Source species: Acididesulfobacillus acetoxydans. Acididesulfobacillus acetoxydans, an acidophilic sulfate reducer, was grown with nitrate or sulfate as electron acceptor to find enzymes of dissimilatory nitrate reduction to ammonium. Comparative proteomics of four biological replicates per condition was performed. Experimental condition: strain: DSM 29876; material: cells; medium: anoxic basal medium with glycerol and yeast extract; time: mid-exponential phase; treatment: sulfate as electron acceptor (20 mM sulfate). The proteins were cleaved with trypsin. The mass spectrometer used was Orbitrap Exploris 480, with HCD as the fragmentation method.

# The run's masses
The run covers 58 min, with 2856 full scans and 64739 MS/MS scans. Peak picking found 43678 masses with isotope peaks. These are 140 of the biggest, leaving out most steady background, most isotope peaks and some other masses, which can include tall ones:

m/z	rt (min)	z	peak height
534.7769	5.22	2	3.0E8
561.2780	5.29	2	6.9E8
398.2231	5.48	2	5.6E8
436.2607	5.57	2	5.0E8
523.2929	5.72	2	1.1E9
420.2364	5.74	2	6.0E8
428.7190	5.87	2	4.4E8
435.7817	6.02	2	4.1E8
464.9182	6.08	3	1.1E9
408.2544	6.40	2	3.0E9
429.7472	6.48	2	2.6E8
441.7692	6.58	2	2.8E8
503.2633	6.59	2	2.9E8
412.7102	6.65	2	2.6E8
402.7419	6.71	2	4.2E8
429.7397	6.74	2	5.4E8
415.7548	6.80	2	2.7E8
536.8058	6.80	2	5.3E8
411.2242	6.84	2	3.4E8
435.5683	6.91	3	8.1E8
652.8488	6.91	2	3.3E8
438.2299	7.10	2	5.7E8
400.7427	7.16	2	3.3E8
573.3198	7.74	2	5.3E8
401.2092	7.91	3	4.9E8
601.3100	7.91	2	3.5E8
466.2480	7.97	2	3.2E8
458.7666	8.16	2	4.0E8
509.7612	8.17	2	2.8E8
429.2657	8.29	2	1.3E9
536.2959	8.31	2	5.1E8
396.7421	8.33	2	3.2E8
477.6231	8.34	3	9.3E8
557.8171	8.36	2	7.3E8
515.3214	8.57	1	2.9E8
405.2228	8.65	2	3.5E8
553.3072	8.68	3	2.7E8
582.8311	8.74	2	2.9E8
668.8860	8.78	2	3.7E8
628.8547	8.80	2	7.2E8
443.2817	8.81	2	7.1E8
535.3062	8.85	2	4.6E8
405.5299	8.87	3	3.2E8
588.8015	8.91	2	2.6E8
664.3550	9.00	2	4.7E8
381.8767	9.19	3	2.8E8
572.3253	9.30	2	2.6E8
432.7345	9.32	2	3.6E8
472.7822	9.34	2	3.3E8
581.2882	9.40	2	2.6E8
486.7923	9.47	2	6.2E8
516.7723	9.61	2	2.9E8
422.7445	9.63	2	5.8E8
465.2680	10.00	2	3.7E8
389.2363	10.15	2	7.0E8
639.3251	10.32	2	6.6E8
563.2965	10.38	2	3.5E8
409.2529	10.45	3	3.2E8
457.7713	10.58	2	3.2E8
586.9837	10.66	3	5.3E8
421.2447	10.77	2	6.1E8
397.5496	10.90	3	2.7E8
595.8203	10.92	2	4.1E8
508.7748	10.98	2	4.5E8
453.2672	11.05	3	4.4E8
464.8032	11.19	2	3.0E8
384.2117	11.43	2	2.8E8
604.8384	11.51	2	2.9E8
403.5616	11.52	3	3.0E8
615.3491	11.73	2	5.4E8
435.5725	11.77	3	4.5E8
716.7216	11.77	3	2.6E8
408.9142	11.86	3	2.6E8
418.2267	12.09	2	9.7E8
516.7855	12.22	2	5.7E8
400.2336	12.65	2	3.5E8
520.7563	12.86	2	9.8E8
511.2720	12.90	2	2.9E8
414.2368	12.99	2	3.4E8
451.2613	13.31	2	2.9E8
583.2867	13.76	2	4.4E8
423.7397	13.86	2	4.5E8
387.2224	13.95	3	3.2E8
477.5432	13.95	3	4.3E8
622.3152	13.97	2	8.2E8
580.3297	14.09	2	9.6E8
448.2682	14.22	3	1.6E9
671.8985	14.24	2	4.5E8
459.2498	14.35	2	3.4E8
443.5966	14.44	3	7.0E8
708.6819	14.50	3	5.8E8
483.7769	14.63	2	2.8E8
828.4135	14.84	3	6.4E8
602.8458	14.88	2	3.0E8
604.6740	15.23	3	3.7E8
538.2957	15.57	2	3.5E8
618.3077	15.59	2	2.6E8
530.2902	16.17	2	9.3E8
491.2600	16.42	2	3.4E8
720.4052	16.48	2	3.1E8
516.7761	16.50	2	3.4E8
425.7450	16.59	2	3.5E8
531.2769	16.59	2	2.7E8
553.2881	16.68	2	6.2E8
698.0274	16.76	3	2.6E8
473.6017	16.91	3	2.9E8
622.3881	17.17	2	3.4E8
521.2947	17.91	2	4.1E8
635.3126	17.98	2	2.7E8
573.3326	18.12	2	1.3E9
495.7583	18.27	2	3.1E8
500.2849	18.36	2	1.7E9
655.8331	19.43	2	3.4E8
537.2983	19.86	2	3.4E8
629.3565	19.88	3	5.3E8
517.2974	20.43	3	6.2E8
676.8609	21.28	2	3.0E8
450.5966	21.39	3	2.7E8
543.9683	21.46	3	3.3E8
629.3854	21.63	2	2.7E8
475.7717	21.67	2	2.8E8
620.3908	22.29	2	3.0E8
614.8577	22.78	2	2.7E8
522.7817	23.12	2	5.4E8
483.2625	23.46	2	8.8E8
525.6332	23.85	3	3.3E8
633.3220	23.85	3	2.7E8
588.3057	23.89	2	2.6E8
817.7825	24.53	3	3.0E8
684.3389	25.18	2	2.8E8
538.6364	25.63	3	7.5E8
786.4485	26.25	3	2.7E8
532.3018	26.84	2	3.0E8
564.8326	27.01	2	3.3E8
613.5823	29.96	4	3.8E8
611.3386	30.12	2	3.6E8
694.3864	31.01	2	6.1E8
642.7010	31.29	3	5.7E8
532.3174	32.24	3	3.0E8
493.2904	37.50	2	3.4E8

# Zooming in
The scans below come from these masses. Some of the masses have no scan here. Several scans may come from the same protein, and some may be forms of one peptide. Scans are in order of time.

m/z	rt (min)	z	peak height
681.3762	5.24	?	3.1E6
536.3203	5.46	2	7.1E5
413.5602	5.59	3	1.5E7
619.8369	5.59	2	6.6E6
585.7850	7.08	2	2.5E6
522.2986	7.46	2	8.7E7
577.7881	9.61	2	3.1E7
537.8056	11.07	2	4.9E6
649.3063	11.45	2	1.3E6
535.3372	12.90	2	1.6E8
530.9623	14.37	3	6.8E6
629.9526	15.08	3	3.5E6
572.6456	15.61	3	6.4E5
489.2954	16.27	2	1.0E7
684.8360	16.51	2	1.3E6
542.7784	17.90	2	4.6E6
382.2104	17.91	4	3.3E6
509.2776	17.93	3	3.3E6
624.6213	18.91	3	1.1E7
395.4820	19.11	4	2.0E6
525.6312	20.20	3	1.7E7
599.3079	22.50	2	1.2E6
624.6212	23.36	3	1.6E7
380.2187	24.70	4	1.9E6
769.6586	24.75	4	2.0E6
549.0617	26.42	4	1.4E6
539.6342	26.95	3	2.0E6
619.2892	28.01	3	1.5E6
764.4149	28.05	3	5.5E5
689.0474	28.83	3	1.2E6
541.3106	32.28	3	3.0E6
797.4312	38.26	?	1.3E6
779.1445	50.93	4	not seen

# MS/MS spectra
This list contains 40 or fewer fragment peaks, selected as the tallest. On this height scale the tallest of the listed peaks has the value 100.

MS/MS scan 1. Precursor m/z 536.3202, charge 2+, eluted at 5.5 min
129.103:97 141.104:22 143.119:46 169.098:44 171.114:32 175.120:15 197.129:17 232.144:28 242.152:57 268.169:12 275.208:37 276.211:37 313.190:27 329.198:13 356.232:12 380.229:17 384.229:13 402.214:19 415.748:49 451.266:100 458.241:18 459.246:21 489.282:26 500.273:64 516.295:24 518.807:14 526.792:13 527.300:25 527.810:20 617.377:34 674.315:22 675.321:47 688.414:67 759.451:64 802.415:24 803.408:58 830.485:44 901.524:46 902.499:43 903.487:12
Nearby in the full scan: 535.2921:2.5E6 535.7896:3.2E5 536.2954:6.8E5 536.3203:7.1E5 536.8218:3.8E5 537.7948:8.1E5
Best hit: GLAAAAKKEGR [99%]
Protein: Elongation factor Ts (tsf, A0A8S0WQD7)
Peaks accounted for: 143.119 = a2, 171.114 = b2, 175.120 = y1, 232.144 = y2, 242.152 = b3, 313.190 = b4, 356.232 = b8++, 380.229 = y7++, 384.229 = b5, 415.748 = y8++, 451.266 = y9++, 489.282 = y4, 527.810 = prec-NH3++, 617.377 = y5, 688.414 = y6, 759.451 = y7, 830.485 = y8, 901.524 = y9
Likely also present: APVKTDEGPR/2 at m/z 535.29, with 169.098 = b2, 268.169 = b3, 329.198 = y3, 458.241 = y4, 674.315 = y6, 802.415 = y7

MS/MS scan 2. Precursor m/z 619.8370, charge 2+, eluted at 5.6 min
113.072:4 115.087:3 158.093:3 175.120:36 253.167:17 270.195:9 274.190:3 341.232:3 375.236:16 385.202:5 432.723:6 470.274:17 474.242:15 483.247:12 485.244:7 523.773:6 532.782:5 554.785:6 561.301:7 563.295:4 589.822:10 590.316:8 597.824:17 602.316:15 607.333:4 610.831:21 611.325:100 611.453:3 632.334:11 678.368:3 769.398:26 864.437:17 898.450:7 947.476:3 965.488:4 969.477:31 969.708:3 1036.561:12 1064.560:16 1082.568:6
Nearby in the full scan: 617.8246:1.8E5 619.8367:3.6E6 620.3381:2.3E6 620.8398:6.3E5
Best hit: LRAEHAGETVR [99%]
Protein: Aspartate--tRNA(Asp/Asn) ligase (aspS, A0A8S0WGA1)
Peaks accounted for: 158.093 = y1-NH3, 175.120 = y1, 253.167 = b2-NH3, 270.195 = b2, 274.190 = y2, 341.232 = b3, 375.236 = y3, 385.202 = y7++, 432.723 = b8++, 470.274 = b4, 474.242 = b9-H2O++, 483.247 = b9++, 485.244 = y9++, 523.773 = b10-H2O++, 532.782 = b10++, 554.785 = y10-NH3++, 561.301 = y5, 563.295 = y10++, 590.316 = b5-NH3, 607.333 = b5, 610.831 = prec-H2O++, 611.325 = prec-NH3++, 632.334 = y6, 678.368 = b6, 769.398 = y7, 864.437 = b8, 898.450 = y8, 947.476 = b9-H2O, 965.488 = b9, 969.477 = y9, 1036.561 = a10, 1064.560 = b10

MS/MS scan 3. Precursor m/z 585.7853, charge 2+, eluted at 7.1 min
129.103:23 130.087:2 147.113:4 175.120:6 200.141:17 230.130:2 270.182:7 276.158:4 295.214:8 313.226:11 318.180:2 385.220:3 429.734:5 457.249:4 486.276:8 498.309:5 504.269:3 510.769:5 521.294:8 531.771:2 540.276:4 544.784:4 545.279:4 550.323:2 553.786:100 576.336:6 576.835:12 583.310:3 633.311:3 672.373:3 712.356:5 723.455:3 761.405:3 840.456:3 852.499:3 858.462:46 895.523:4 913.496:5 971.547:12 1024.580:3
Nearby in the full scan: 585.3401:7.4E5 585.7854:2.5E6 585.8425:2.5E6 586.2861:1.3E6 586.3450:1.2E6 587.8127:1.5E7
Best hit: LTYREGM(ox)ER [60%]
Protein: Aspartate--tRNA(Asp/Asn) ligase (aspS, A0A8S0WGA1), if the peptide is right
Peaks accounted for: 175.120 = y1, 553.786 = prec-CH4SO++
Likely also present: AKLPKEVEEK/2 at m/z 585.84, with 147.113 = y1, 200.141 = b2, 276.158 = y2, 313.226 = b3, 504.269 = y4, 633.311 = y5, 761.405 = y6, 858.462 = y7, 895.523 = b8, 971.547 = y8

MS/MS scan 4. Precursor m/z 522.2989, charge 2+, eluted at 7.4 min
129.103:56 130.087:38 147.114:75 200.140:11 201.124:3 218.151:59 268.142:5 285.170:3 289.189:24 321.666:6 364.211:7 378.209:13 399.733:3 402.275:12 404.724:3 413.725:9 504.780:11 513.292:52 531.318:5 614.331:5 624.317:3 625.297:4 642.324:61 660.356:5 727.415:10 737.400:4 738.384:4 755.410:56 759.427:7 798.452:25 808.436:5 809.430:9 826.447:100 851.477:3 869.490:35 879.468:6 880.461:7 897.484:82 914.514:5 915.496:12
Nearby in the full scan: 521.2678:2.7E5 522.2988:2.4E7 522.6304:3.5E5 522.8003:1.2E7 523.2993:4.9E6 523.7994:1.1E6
Best hit: QRVEELAAK [99%]
Protein: NADH-quinone oxidoreductase (DEACI_0889, A0A8S0WHH3)
Peaks accounted for: 129.103 = y1-H2O, 130.087 = y1-NH3, 147.114 = y1, 200.140 = y2-H2O, 201.124 = y2-NH3, 218.151 = y2, 268.142 = b2-NH3, 285.170 = b2, 289.189 = y3, 321.666 = b5++, 378.209 = b6++, 402.275 = y4, 404.724 = b7-H2O++, 413.725 = b7++, 513.292 = prec-H2O++, 531.318 = y5, 614.331 = a5, 624.317 = b5-H2O, 625.297 = b5-NH3, 642.324 = b5, 660.356 = y6, 727.415 = a6, 737.400 = b6-H2O, 738.384 = b6-NH3, 755.410 = b6, 759.427 = y7, 798.452 = a7, 808.436 = b7-H2O, 826.447 = b7, 869.490 = a8, 879.468 = b8-H2O, 880.461 = b8-NH3, 897.484 = b8

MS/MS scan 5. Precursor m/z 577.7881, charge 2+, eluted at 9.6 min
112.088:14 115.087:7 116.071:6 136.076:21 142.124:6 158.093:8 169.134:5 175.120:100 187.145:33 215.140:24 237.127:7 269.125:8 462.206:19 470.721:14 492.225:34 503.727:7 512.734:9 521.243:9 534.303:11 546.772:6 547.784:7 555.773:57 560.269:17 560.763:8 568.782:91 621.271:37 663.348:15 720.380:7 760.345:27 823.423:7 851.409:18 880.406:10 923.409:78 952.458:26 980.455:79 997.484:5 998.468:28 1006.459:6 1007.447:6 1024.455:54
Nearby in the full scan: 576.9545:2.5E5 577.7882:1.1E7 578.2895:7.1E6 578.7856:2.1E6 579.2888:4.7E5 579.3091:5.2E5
Best hit: LTYREGMER [99%]
Protein: Aspartate--tRNA(Asp/Asn) ligase (aspS, A0A8S0WGA1)
Peaks accounted for: 112.088 = R-NH3 immonium, 136.076 = Y immonium, 158.093 = y1-NH3, 175.120 = y1, 187.145 = a2, 215.140 = b2, 462.206 = y7-NH3++, 470.721 = y7++, 492.225 = y4, 512.734 = y8-NH3++, 521.243 = y8++, 534.303 = b4, 568.782 = prec-H2O++, 621.271 = y5, 663.348 = b5, 760.345 = y6-NH3, 851.409 = b7, 923.409 = y7-NH3, 952.458 = a8, 980.455 = b8, 1024.455 = y8-NH3

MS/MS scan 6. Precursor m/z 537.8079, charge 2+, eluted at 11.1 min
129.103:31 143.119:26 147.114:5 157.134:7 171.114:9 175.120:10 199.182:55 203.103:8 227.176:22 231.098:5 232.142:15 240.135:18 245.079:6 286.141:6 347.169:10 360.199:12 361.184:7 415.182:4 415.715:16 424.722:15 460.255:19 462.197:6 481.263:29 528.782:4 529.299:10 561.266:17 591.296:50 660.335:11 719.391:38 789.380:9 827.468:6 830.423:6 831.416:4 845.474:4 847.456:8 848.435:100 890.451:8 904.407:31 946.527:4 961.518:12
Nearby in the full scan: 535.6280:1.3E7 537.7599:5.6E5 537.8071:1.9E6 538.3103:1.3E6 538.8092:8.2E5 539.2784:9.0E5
Best hit: IIEKMVEGR [99%]
Protein: Elongation factor Ts (tsf, A0A8S0WQD7)
Peaks accounted for: 175.120 = y1, 199.182 = a2, 227.176 = b2, 232.142 = y2, 360.199 = y6++, 361.184 = y3, 415.715 = y7-H2O++, 424.722 = y7++, 460.255 = y4, 481.263 = y8++, 591.296 = y5, 719.391 = y6, 830.423 = y7-H2O, 831.416 = y7-NH3, 848.435 = y7, 961.518 = y8
Likely also present: AVDEVVDGDR/2 at m/z 537.76, with 171.114 = b2, 286.141 = b3, 347.169 = y3, 415.182 = b4, 462.197 = y4, 561.266 = y5, 660.335 = y6, 789.380 = y7, 904.407 = y8

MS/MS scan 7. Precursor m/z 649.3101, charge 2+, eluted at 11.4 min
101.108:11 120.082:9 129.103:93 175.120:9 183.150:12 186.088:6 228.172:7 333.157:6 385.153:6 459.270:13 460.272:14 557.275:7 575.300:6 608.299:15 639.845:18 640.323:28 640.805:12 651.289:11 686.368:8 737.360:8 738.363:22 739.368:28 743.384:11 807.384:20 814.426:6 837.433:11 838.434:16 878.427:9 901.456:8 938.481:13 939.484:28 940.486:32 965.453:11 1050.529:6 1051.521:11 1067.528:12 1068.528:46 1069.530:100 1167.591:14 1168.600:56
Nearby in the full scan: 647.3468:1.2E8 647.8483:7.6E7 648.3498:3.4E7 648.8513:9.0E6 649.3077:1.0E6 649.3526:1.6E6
Best hit: QGFSAGVNM(ox)TGGR [90%]
Protein: NADH-dependent phenylglyoxylate dehydrogenase subunit epsilon (DEACI_1343, A0A8S0X4C0)
Peaks accounted for: 120.082 = F immonium, 175.120 = y1, 186.088 = b2, 333.157 = b3, 651.289 = y6, 743.384 = y8-CH4SO, 807.384 = y8, 814.426 = y9-CH4SO, 878.427 = y9, 901.456 = y10-CH4SO, 965.453 = y10

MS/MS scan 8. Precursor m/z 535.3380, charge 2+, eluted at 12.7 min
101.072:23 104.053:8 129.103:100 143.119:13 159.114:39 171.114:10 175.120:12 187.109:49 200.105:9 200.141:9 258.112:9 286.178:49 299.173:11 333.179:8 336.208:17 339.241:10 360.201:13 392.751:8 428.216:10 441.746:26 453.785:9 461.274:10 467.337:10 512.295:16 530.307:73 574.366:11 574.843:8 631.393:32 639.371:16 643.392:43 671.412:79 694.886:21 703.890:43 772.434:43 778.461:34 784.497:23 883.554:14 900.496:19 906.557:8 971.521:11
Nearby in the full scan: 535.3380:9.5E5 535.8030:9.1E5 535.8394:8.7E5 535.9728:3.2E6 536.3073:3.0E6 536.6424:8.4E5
Best hit: SVVLPLKKGE [99%]
Protein: NADH-quinone oxidoreductase (DEACI_0889, A0A8S0WHH3)
Peaks accounted for: 159.114 = a2, 187.109 = b2, 286.178 = b3, 333.179 = y3, 336.208 = y6++, 339.241 = internal-PLK, 392.751 = y7++, 461.274 = y4, 467.337 = internal-PLKK, 671.412 = y6, 784.497 = y7
Likely also present: AKEELEKFGTGKLR/3 at m/z 535.97, with 175.120 = y1, 200.141 = b2, 574.366 = y5, 631.393 = y6, 778.461 = y7, 906.557 = y8

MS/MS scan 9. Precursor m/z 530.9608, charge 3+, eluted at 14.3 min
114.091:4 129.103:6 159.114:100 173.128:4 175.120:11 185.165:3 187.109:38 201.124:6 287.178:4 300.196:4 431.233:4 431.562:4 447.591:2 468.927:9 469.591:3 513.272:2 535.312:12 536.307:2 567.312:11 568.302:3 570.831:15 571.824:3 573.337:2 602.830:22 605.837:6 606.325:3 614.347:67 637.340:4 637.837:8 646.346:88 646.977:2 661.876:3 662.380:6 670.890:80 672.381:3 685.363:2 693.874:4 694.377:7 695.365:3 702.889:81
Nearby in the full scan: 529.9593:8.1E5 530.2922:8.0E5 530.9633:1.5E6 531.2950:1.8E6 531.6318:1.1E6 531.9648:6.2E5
Best hit: SVISAGM(ox)VKELRER [90%]
Protein: Elongation factor Ts (tsf, A0A8S0WQD7)
Peaks accounted for: 159.114 = a2, 173.128 = internal-IS-CO, 175.120 = y1, 187.109 = b2, 201.124 = internal-IS, 287.178 = y4++, 300.196 = b3, 431.233 = y11+++, 468.927 = y12+++, 535.312 = y9-CH4SO++, 567.312 = y9++, 570.831 = y10-CH4SO++, 602.830 = y10++, 614.347 = y11-CH4SO++, 637.340 = y11-H2O++, 637.837 = y11-NH3++, 646.346 = y11++, 670.890 = y12-CH4SO++, 685.363 = y5-NH3, 694.377 = y12-NH3++, 702.889 = y12++

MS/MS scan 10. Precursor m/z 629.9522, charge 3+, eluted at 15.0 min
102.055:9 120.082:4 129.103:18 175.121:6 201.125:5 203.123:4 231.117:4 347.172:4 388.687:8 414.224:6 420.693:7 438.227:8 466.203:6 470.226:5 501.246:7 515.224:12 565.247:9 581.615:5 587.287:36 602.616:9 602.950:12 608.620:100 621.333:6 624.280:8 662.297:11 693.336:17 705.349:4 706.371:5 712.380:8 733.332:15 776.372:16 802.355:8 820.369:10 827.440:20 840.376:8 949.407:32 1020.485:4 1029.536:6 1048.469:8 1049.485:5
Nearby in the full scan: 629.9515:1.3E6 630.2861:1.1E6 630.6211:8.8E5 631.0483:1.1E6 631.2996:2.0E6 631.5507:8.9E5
Best hit: RQDDFASEVM(ox)KEM(ox)NR [99%]
Protein: Elongation factor Ts (tsf, A0A8S0WQD7)
Peaks accounted for: 102.055 = E immonium, 120.082 = F immonium, 175.121 = y1, 347.172 = y5++, 420.693 = y6++, 438.227 = y7-CH4SO++, 466.203 = b8-H2O++, 470.226 = y7++, 501.246 = y4-CH4SO, 515.224 = b4, 565.247 = y4, 608.620 = prec-CH4SO+++, 624.280 = prec-NH3+++, 662.297 = b5, 693.336 = y5, 733.332 = b6, 776.372 = y6-CH4SO, 802.355 = y13++, 820.369 = b7, 840.376 = y6, 949.407 = b8, 1020.485 = a9, 1048.469 = b9

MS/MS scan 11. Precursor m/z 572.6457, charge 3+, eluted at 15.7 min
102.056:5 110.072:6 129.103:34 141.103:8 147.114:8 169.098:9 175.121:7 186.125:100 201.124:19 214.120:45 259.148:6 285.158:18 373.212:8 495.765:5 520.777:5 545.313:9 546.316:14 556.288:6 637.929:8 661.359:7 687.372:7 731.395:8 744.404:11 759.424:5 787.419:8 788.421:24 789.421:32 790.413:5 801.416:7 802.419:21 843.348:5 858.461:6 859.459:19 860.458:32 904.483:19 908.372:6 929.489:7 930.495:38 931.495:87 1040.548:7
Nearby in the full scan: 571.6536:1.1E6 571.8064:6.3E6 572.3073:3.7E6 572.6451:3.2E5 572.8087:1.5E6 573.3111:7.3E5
Best hit: DIFRAQALNEGKPEK [90%]
Protein: Elongation factor Ts (tsf, A0A8S0WQD7)
Peaks accounted for: 102.056 = E immonium, 129.103 = y1-H2O, 147.114 = y1, 201.124 = a2, 373.212 = y3, 687.372 = y6, 731.395 = b6, 744.404 = y13++, 801.416 = y7, 802.419 = b7, 858.461 = prec++

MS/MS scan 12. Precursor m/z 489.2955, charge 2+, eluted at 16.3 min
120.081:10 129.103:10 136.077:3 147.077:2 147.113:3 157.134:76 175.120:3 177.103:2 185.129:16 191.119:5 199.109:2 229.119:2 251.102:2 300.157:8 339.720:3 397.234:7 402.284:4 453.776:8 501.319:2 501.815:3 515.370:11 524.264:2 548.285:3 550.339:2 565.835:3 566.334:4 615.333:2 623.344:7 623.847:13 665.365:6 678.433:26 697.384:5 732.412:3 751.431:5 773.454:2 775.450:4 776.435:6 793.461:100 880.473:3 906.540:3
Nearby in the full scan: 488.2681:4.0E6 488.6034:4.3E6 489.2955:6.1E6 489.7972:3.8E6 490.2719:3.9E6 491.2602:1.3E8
Best hit: AIDYLRVK [99%]
Protein: Elongation factor Ts (tsf, A0A8S0WQD7)
Peaks accounted for: 129.103 = y1-H2O, 136.077 = Y immonium, 147.113 = y1, 157.134 = a2, 185.129 = b2, 229.119 = internal-ID, 300.157 = b3, 339.720 = y5++, 397.234 = y6++, 402.284 = y3, 453.776 = y7++, 515.370 = y4, 548.285 = internal-DYLR, 678.433 = y5, 732.412 = b6, 775.450 = y6-H2O, 776.435 = y6-NH3, 793.461 = y6, 906.540 = y7

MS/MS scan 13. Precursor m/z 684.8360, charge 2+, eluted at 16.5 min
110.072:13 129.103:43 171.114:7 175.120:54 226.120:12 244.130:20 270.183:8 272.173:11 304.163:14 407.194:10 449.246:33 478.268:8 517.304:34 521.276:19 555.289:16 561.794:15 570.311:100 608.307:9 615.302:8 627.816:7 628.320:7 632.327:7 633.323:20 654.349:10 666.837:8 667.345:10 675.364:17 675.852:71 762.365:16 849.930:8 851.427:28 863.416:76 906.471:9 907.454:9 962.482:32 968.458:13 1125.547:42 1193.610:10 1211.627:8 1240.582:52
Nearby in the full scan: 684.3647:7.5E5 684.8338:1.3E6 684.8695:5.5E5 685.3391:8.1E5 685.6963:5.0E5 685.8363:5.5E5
Best hit: KDYVTESLEER [99%]
Protein: NADH-quinone oxidoreductase (DEACI_0889, A0A8S0WHH3)
Peaks accounted for: 175.120 = y1, 226.120 = b2-H2O, 244.130 = b2, 304.163 = y2, 407.194 = b3, 633.323 = y5, 762.365 = y6, 863.416 = y7, 962.482 = y8, 1125.547 = y9, 1240.582 = y10

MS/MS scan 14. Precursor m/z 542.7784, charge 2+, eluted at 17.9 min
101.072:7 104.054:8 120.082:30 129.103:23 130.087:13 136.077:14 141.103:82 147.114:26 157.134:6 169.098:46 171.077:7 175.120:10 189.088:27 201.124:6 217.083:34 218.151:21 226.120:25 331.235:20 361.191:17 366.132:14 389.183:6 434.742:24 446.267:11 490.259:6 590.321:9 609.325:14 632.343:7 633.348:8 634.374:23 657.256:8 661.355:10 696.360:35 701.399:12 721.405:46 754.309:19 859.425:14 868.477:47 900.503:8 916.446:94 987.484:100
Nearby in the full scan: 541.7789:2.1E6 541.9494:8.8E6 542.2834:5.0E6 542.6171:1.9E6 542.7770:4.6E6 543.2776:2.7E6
Best hit: SEFSSLMKR [99%]
Protein: Fructose-like permease IIC component 2 (DEACI_0754, A0A8S0WLP1)
Peaks accounted for: 104.054 = M immonium, 120.082 = F immonium, 175.120 = y1, 189.088 = a2, 217.083 = b2, 434.742 = y7++, 490.259 = y8-H2O++, 634.374 = y5, 721.405 = y6, 868.477 = y7

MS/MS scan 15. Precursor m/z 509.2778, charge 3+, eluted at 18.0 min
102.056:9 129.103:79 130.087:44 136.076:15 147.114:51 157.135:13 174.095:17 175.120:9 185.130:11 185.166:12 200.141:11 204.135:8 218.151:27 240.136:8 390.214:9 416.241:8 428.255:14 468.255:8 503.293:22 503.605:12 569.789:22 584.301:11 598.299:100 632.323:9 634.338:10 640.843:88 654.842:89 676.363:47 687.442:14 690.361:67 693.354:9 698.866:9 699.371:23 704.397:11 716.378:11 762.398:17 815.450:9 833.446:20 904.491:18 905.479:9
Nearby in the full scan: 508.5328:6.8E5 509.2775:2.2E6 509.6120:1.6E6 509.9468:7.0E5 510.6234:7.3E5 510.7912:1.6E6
Best hit: RFSRYELGEGLAK [90%]
Protein: Elongation factor Ts (tsf, A0A8S0WQD7)
Peaks accounted for: 102.056 = E immonium, 129.103 = y1-H2O, 130.087 = y1-NH3, 136.076 = Y immonium, 147.114 = y1, 157.135 = internal-LA-CO, 185.130 = internal-LA, 200.141 = y2-H2O, 218.151 = y2, 503.605 = prec-NH3+++, 569.789 = b9++, 598.299 = b10++, 654.842 = b11++, 676.363 = y12-H2O++, 690.361 = b12++, 693.354 = b5-NH3

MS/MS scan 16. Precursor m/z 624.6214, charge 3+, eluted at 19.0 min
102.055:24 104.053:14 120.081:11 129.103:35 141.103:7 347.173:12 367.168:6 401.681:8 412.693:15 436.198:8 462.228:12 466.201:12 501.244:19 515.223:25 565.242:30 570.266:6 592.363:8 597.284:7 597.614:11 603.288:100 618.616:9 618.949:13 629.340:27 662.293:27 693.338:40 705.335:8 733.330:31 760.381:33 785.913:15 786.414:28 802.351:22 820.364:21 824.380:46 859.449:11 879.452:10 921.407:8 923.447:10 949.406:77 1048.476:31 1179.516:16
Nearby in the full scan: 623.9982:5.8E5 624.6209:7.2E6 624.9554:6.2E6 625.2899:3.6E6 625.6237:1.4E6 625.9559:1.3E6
Compared with scan 10, the neutral mass is about 15.99 Da lighter. Shared peaks include that scan's b5, b6, b7, b8, b9, y4, y5 and y5++. Moved by the same mass, divided by the ion's charge: scan 10's y6 to 824.380, y6++ to 412.693, y7++ to 462.228.
Best hit: RQDDFASEVMKEM(ox)NR [99%]
Protein: Elongation factor Ts (tsf, A0A8S0WQD7)
Peaks accounted for: 102.055 = E immonium, 104.053 = M immonium, 120.081 = F immonium, 347.173 = y5++, 367.168 = b6++, 401.681 = b7-H2O++, 412.693 = y6++, 436.198 = y3, 462.228 = y7++, 466.201 = b8-H2O++, 501.244 = y4-CH4SO, 515.223 = b4, 565.242 = y4, 570.266 = y9++, 603.288 = prec-CH4SO+++, 618.616 = prec-H2O+++, 618.949 = prec-NH3+++, 629.340 = y5-CH4SO, 662.293 = b5, 693.338 = y5, 705.335 = a6, 733.330 = b6, 760.381 = y6-CH4SO, 802.351 = b7-H2O, 820.364 = b7, 824.380 = y6, 859.449 = y7-CH4SO, 921.407 = a8, 923.447 = y7, 949.406 = b8, 1048.476 = b9, 1179.516 = b10

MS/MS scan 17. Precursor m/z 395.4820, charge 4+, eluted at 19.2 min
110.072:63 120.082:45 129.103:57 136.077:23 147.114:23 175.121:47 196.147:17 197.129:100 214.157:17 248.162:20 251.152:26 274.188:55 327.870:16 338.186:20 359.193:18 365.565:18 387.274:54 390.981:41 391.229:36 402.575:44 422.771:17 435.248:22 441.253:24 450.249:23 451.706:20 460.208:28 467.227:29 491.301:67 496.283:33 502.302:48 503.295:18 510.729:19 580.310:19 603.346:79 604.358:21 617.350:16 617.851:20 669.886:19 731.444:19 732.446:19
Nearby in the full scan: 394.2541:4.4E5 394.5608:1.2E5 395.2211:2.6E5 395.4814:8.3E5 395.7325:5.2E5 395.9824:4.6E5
Best hit: QLNELHLKTDIVR [99%]
Protein: Aspartate--tRNA(Asp/Asn) ligase (aspS, A0A8S0WGA1)
Peaks accounted for: 110.072 = H immonium, 175.121 = y1, 214.157 = a2, 251.152 = internal-LH, 274.188 = y2, 327.870 = y8+++, 338.186 = b3-H2O, 359.193 = b6-H2O++, 365.565 = y9+++, 387.274 = y3, 390.981 = prec-H2O++++, 391.229 = prec-NH3++++, 422.771 = y7++, 467.227 = b4-H2O, 491.301 = y8++, 502.302 = y4, 580.310 = b5-H2O, 603.346 = y5, 731.444 = y6

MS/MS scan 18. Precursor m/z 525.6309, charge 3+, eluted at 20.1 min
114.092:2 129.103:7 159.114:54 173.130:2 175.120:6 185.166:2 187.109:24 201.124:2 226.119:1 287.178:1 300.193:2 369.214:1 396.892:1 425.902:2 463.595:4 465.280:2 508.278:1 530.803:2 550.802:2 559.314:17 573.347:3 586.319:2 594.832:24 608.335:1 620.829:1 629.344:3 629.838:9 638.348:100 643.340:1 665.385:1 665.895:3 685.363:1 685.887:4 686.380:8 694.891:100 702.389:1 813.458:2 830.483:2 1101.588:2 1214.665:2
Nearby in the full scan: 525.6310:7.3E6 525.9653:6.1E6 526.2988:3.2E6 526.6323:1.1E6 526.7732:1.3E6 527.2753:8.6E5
Compared with scan 9, this peptide measures about 15.99 Da lighter. Recurring here: that scan's b2, b3, y1 and y4++. Moved by the same mass, divided by the ion's charge: scan 9's y9++ to 559.314, y10++ to 594.832, y11++ to 638.348, y11+++ to 425.902, y12++ to 694.891.
Best hit: SVISAGMVKELRER [99%]
Protein: Elongation factor Ts (tsf, A0A8S0WQD7)
Peaks accounted for: 159.114 = a2, 173.130 = internal-IS-CO, 175.120 = y1, 187.109 = b2, 201.124 = internal-IS, 287.178 = y4++, 300.193 = b3, 369.214 = b4-H2O, 425.902 = y11+++, 463.595 = y12+++, 465.280 = y7++, 530.803 = y8++, 550.802 = y9-NH3++, 559.314 = y9++, 573.347 = y4, 586.319 = y10-NH3++, 594.832 = y10++, 629.344 = y11-H2O++, 629.838 = y11-NH3++, 638.348 = y11++, 685.363 = y5-NH3, 685.887 = y12-H2O++, 686.380 = y12-NH3++, 694.891 = y12++, 702.389 = y5, 813.458 = y6-NH3, 830.483 = y6

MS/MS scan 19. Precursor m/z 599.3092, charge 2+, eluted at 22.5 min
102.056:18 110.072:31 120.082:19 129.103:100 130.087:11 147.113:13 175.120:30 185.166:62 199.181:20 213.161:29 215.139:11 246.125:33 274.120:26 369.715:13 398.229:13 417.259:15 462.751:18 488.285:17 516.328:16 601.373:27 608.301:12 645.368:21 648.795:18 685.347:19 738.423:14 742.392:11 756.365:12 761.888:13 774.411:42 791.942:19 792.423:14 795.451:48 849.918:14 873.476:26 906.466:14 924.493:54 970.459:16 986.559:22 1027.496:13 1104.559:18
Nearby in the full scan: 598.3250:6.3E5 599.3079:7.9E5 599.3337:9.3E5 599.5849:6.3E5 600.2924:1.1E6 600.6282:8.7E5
Best hit: SWEGHLEALR [99%]
Protein: Phosphoprotein phosphatase (DEACI_0836, A0A8S0Y458)
Peaks accounted for: 102.056 = E immonium, 110.072 = H immonium, 175.120 = y1, 246.125 = a2, 274.120 = b2, 369.715 = y6++, 398.229 = y7++, 462.751 = y8++, 488.285 = y4, 601.373 = y5, 738.423 = y6, 795.451 = y7, 924.493 = y8

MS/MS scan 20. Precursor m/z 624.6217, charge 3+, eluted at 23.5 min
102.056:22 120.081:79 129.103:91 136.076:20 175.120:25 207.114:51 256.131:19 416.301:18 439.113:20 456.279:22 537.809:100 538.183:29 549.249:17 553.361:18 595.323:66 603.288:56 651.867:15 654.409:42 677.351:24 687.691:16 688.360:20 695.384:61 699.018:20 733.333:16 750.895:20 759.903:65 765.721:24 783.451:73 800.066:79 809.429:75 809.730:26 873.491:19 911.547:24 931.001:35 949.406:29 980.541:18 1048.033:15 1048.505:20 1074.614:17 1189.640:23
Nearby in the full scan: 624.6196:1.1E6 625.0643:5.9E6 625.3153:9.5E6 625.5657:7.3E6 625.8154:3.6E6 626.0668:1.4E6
Relative to scan 10, the neutral mass is about 15.99 Da lighter. Recurring here: scan 10's b6, b8 and y1. Moved by the same mass: scan 10's y4 to 549.249, y5 to 677.351.
Best hit: RQDDFASEVM(ox)KEMNR [90%]
Protein: Elongation factor Ts (tsf, A0A8S0WQD7)
Peaks accounted for: 102.056 = E immonium, 120.081 = F immonium, 175.120 = y1, 549.249 = y4, 603.288 = prec-CH4SO+++, 677.351 = y5, 733.333 = b6, 949.406 = b8

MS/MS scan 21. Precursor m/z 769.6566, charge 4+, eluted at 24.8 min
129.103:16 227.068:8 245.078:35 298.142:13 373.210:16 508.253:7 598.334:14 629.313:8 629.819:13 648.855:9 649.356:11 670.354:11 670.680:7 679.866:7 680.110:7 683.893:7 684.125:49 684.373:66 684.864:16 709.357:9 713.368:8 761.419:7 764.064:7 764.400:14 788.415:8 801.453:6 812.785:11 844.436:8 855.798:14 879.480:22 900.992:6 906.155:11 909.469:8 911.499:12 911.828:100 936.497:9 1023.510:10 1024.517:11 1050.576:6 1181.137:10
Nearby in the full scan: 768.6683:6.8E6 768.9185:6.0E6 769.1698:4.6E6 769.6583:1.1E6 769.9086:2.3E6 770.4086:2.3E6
Best hit: EDVPAEVLQHNKDIFRAQALNEGKPEK [60%]
Protein: Elongation factor Ts (tsf, A0A8S0WQD7), if the peptide is right
Peaks accounted for: 129.103 = y1-H2O, 227.068 = b2-H2O, 245.078 = b2, 373.210 = y3, 911.499 = y24+++

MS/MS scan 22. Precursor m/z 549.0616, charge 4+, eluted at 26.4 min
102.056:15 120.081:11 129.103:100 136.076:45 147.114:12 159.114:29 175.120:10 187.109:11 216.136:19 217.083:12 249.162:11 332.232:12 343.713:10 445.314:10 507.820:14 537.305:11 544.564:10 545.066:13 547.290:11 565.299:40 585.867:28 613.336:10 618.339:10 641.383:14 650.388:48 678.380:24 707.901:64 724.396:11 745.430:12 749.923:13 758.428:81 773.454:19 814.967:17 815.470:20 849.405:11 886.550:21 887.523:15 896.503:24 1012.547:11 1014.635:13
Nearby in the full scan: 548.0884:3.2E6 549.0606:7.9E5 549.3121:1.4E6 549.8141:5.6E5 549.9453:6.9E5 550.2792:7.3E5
Best hit: SKSVYLTDEGVKLAEQLGKK [99%]
Protein: Winged helix-turn-helix DNA-binding domain protein (DEACI_0401, A0A8S0W1V4)
Peaks accounted for: 102.056 = E immonium, 129.103 = y1-H2O, 136.076 = Y immonium, 147.114 = y1, 159.114 = internal-SV-CO, 187.109 = internal-SV, 216.136 = b2, 217.083 = internal-TD, 332.232 = y3, 445.314 = y4, 507.820 = y9++, 537.305 = a5, 544.564 = prec-H2O++++, 547.290 = b5-H2O, 565.299 = b5, 585.867 = y11++, 641.383 = y12-H2O++, 650.388 = y12++, 678.380 = b6, 707.901 = y13++, 749.923 = y14-NH3++, 758.428 = y14++, 773.454 = y7, 814.967 = y15++, 815.470 = y15++ isotope, 886.550 = y8, 896.503 = y16++, 1014.635 = y9

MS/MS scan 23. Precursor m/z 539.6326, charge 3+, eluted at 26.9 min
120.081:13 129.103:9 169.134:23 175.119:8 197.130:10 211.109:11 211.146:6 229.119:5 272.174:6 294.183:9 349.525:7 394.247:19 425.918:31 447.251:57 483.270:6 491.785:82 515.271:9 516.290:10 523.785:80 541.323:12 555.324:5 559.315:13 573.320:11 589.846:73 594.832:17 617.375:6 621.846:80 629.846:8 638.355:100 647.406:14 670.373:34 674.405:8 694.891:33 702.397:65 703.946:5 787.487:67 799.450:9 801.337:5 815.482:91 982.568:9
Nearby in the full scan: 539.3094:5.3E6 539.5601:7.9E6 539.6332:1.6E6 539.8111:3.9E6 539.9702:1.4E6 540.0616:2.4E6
Against scan 18, the neutral mass is about 42.01 Da heavier. Recurring here: that scan's y1, y5, y9++, y10++, y11++ and y12++. Shifted by that mass: that scan's b2 to 229.119.
Best hit: (ac)-SVISAGMVKELRER [90%]
Protein: Elongation factor Ts (tsf, A0A8S0WQD7)
Peaks accounted for: 175.119 = y1, 211.109 = b2-H2O, 229.119 = b2, 559.315 = y9++, 594.832 = y10++, 629.846 = y11-NH3++, 638.355 = y11++, 694.891 = y12++, 702.397 = y5

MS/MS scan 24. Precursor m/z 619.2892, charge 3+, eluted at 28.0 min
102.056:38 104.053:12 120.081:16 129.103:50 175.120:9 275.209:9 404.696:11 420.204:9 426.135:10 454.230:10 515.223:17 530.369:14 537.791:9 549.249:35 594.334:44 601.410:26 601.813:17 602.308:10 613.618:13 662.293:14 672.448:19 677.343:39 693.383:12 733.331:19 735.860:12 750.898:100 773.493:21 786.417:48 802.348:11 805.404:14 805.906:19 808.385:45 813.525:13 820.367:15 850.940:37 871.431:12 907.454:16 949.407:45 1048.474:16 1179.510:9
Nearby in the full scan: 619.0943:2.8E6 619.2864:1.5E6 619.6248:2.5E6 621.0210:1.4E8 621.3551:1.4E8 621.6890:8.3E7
Relative to scan 16, this peptide measures about 16.00 Da lighter. Recurring here: that scan's b4, b5, b6, b7, b8, b9 and b10. Shifted by that mass, divided by the ion's charge: scan 16's y3 to 420.204, y4 to 549.249, y5 to 677.343, y6 to 808.385, y6++ to 404.696.
Best hit: RQDDFASEVMKEMNR [99%]
Protein: Elongation factor Ts (tsf, A0A8S0WQD7)
Peaks accounted for: 102.056 = E immonium, 104.053 = M immonium, 120.081 = F immonium, 175.120 = y1, 404.696 = y6++, 420.204 = y3, 454.230 = y7++, 515.223 = b4, 549.249 = y4, 613.618 = prec-NH3+++, 662.293 = b5, 677.343 = y5, 733.331 = b6, 802.348 = b7-H2O, 808.385 = y6, 820.367 = b7, 907.454 = y7, 949.407 = b8, 1048.474 = b9, 1179.510 = b10
Likely also present: TAIRRFEEALPTDAETAAAALKK/4 at m/z 619.09, with 275.209 = y2, 530.369 = y5, 601.410 = y6, 672.448 = y7, 773.493 = y8

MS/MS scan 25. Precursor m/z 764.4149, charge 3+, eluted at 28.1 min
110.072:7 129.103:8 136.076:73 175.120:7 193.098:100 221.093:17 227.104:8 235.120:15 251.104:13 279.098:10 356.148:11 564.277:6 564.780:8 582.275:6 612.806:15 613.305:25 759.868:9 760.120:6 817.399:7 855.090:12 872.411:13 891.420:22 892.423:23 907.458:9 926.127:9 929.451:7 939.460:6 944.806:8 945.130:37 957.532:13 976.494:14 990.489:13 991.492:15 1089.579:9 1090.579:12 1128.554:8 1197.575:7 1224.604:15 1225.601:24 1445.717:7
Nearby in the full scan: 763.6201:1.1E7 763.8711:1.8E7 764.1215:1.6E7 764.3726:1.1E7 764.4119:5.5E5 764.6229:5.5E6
Best hit: DYVTESLEERSVVLPLKKGE [60%]
Protein: NADH-quinone oxidoreductase (DEACI_0889, A0A8S0WHH3), if the peptide is right
Peaks accounted for: 136.076 = Y immonium, 251.104 = a2, 279.098 = b2, 907.458 = b16-NH3++, 957.532 = y17++

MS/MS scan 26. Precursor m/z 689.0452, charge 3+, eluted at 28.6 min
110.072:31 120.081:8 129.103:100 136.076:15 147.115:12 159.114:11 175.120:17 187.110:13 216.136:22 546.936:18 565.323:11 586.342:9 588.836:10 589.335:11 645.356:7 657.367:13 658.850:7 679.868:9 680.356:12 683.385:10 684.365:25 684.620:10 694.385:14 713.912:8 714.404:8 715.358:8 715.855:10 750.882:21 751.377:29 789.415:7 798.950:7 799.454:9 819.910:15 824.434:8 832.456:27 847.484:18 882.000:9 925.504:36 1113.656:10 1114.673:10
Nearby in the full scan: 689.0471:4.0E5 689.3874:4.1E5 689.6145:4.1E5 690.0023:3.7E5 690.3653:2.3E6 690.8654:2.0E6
Compared with scan 22, this peptide measures about 128.10 Da lighter. Recurring here: that scan's b2 and y1. Shifted by that mass, divided by the ion's charge: scan 22's y7 to 645.356 (y6 here), y12++ to 586.342 (y11++ here), y14++ to 694.385 (y13++ here), y16++ to 832.456 (y15++ here).
Best hit: SKSVYLTDEGVKLAEQLGK [90%]
Protein: Winged helix-turn-helix DNA-binding domain protein (DEACI_0401, A0A8S0W1V4)
Peaks accounted for: 129.103 = y1-H2O, 136.076 = Y immonium, 147.115 = y1, 159.114 = y3++, 187.110 = y2-NH3, 216.136 = b2, 586.342 = y11++, 645.356 = y6, 683.385 = prec-NH3+++, 694.385 = y13++, 832.456 = y15++, 882.000 = y16++, 925.504 = y17++

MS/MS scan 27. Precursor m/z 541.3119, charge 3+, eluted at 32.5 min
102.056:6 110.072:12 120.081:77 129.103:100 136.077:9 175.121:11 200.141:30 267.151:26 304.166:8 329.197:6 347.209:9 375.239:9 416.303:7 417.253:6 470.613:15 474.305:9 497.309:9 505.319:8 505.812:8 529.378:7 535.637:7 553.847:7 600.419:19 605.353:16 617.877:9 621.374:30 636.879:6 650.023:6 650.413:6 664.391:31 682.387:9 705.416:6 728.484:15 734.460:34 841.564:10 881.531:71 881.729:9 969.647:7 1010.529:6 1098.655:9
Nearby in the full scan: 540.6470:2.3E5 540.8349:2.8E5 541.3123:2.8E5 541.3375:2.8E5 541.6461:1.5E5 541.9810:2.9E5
Best hit: FFTQEQLQALLKR [99%]
Protein: Aspartate--tRNA(Asp/Asn) ligase (aspS, A0A8S0WGA1)
Peaks accounted for: 102.056 = E immonium, 120.081 = F immonium, 175.121 = y1, 200.141 = y3-NH3++, 267.151 = a2, 416.303 = y3, 529.378 = y4, 535.637 = prec-NH3+++, 600.419 = y5, 605.353 = y10-NH3++, 664.391 = y11++, 728.484 = y6, 841.564 = y7, 1098.655 = y9
Likely also present: AKFLFVLSR/2 at m/z 540.84, with 347.209 = b3, 375.239 = y3, 474.305 = y4, 621.374 = y5, 734.460 = y6, 881.531 = y7

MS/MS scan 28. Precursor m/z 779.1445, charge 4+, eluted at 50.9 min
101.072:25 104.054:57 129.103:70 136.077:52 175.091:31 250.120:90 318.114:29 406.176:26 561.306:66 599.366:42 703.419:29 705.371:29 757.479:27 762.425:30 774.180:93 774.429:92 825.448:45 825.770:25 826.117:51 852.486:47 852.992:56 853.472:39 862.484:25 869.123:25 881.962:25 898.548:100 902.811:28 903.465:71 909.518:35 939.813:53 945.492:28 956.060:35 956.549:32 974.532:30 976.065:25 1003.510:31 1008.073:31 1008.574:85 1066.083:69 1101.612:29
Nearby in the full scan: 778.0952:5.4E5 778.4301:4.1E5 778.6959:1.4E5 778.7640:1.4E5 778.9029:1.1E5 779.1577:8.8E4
Best hit: unassigned

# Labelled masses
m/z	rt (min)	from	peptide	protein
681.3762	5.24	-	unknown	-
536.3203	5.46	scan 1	GLAAAAKKEGR	tsf
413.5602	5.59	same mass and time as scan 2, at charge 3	LRAEHAGETVR	aspS
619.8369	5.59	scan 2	LRAEHAGETVR	aspS
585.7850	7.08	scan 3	LTYREGM(ox)ER (uncertain)	aspS, if the peptide is right
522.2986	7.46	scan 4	QRVEELAAK	NADH-quinone oxidoreductase (A0A8S0WHH3)
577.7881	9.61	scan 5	LTYREGMER	aspS
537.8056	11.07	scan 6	IIEKMVEGR	tsf
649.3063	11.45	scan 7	QGFSAGVNM(ox)TGGR	NADH-dependent phenylglyoxylate dehydrogenase subunit epsilon (A0A8S0X4C0)
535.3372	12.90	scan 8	SVVLPLKKGE	NADH-quinone oxidoreductase (A0A8S0WHH3)
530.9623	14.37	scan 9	SVISAGM(ox)VKELRER	tsf
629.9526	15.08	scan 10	RQDDFASEVM(ox)KEM(ox)NR	tsf
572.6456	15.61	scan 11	DIFRAQALNEGKPEK	tsf
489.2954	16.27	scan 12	AIDYLRVK	tsf
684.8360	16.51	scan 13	KDYVTESLEER	NADH-quinone oxidoreductase (A0A8S0WHH3)
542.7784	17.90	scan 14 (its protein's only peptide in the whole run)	SEFSSLMKR	Fructose-like permease IIC component 2 (A0A8S0WLP1) (rests on one peptide)
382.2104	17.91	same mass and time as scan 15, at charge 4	RFSRYELGEGLAK	tsf
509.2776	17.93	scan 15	RFSRYELGEGLAK	tsf
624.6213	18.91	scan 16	RQDDFASEVMKEM(ox)NR	tsf
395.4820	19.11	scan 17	QLNELHLKTDIVR	aspS
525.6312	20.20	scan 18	SVISAGMVKELRER	tsf
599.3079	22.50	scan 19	SWEGHLEALR	Phosphoprotein phosphatase (A0A8S0Y458)
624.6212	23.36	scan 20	RQDDFASEVM(ox)KEMNR	tsf
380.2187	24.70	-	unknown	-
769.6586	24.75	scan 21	EDVPAEVLQHNKDIFRAQALNEGKPEK (uncertain)	tsf, if the peptide is right
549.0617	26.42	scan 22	SKSVYLTDEGVKLAEQLGKK	Winged helix-turn-helix DNA-binding domain protein (A0A8S0W1V4)
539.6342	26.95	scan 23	(ac)-SVISAGMVKELRER	tsf
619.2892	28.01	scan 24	RQDDFASEVMKEMNR	tsf
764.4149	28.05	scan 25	DYVTESLEERSVVLPLKKGE (uncertain)	NADH-quinone oxidoreductase (A0A8S0WHH3), if the peptide is right
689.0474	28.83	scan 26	SKSVYLTDEGVKLAEQLGK	Winged helix-turn-helix DNA-binding domain protein (A0A8S0W1V4)
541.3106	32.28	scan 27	FFTQEQLQALLKR	aspS
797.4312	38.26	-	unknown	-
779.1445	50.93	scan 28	unknown	-

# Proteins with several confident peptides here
- Scans 1, 6, 9, 10, 11, 12, 15, 16, 18, 20, 23 and 24: 7 peptides of Elongation factor Ts (tsf, A0A8S0WQD7). These scans cover residues 2-15, 37-55, 125-148 and 190-217 of its 217 residues. Scan 21 may belong here too.
- Scans 2, 5, 17 and 27: 4 peptides of Aspartate--tRNA(Asp/Asn) ligase (aspS, A0A8S0WGA1). These scans cover residues 13-23, 278-286, 373-385 and 578-590 of its 594 residues. Scan 3 may belong here too.
- Scans 4, 8 and 13: 3 peptides of NADH-quinone oxidoreductase (DEACI_0889, A0A8S0WHH3). These scans cover residues 9-17 and 143-163 of its 163 residues. Scan 25 may belong here too.
- Scans 22 and 26: 2 peptides of Winged helix-turn-helix DNA-binding domain protein (DEACI_0401, A0A8S0W1V4). These scans cover residues 55-74 of its 82 residues.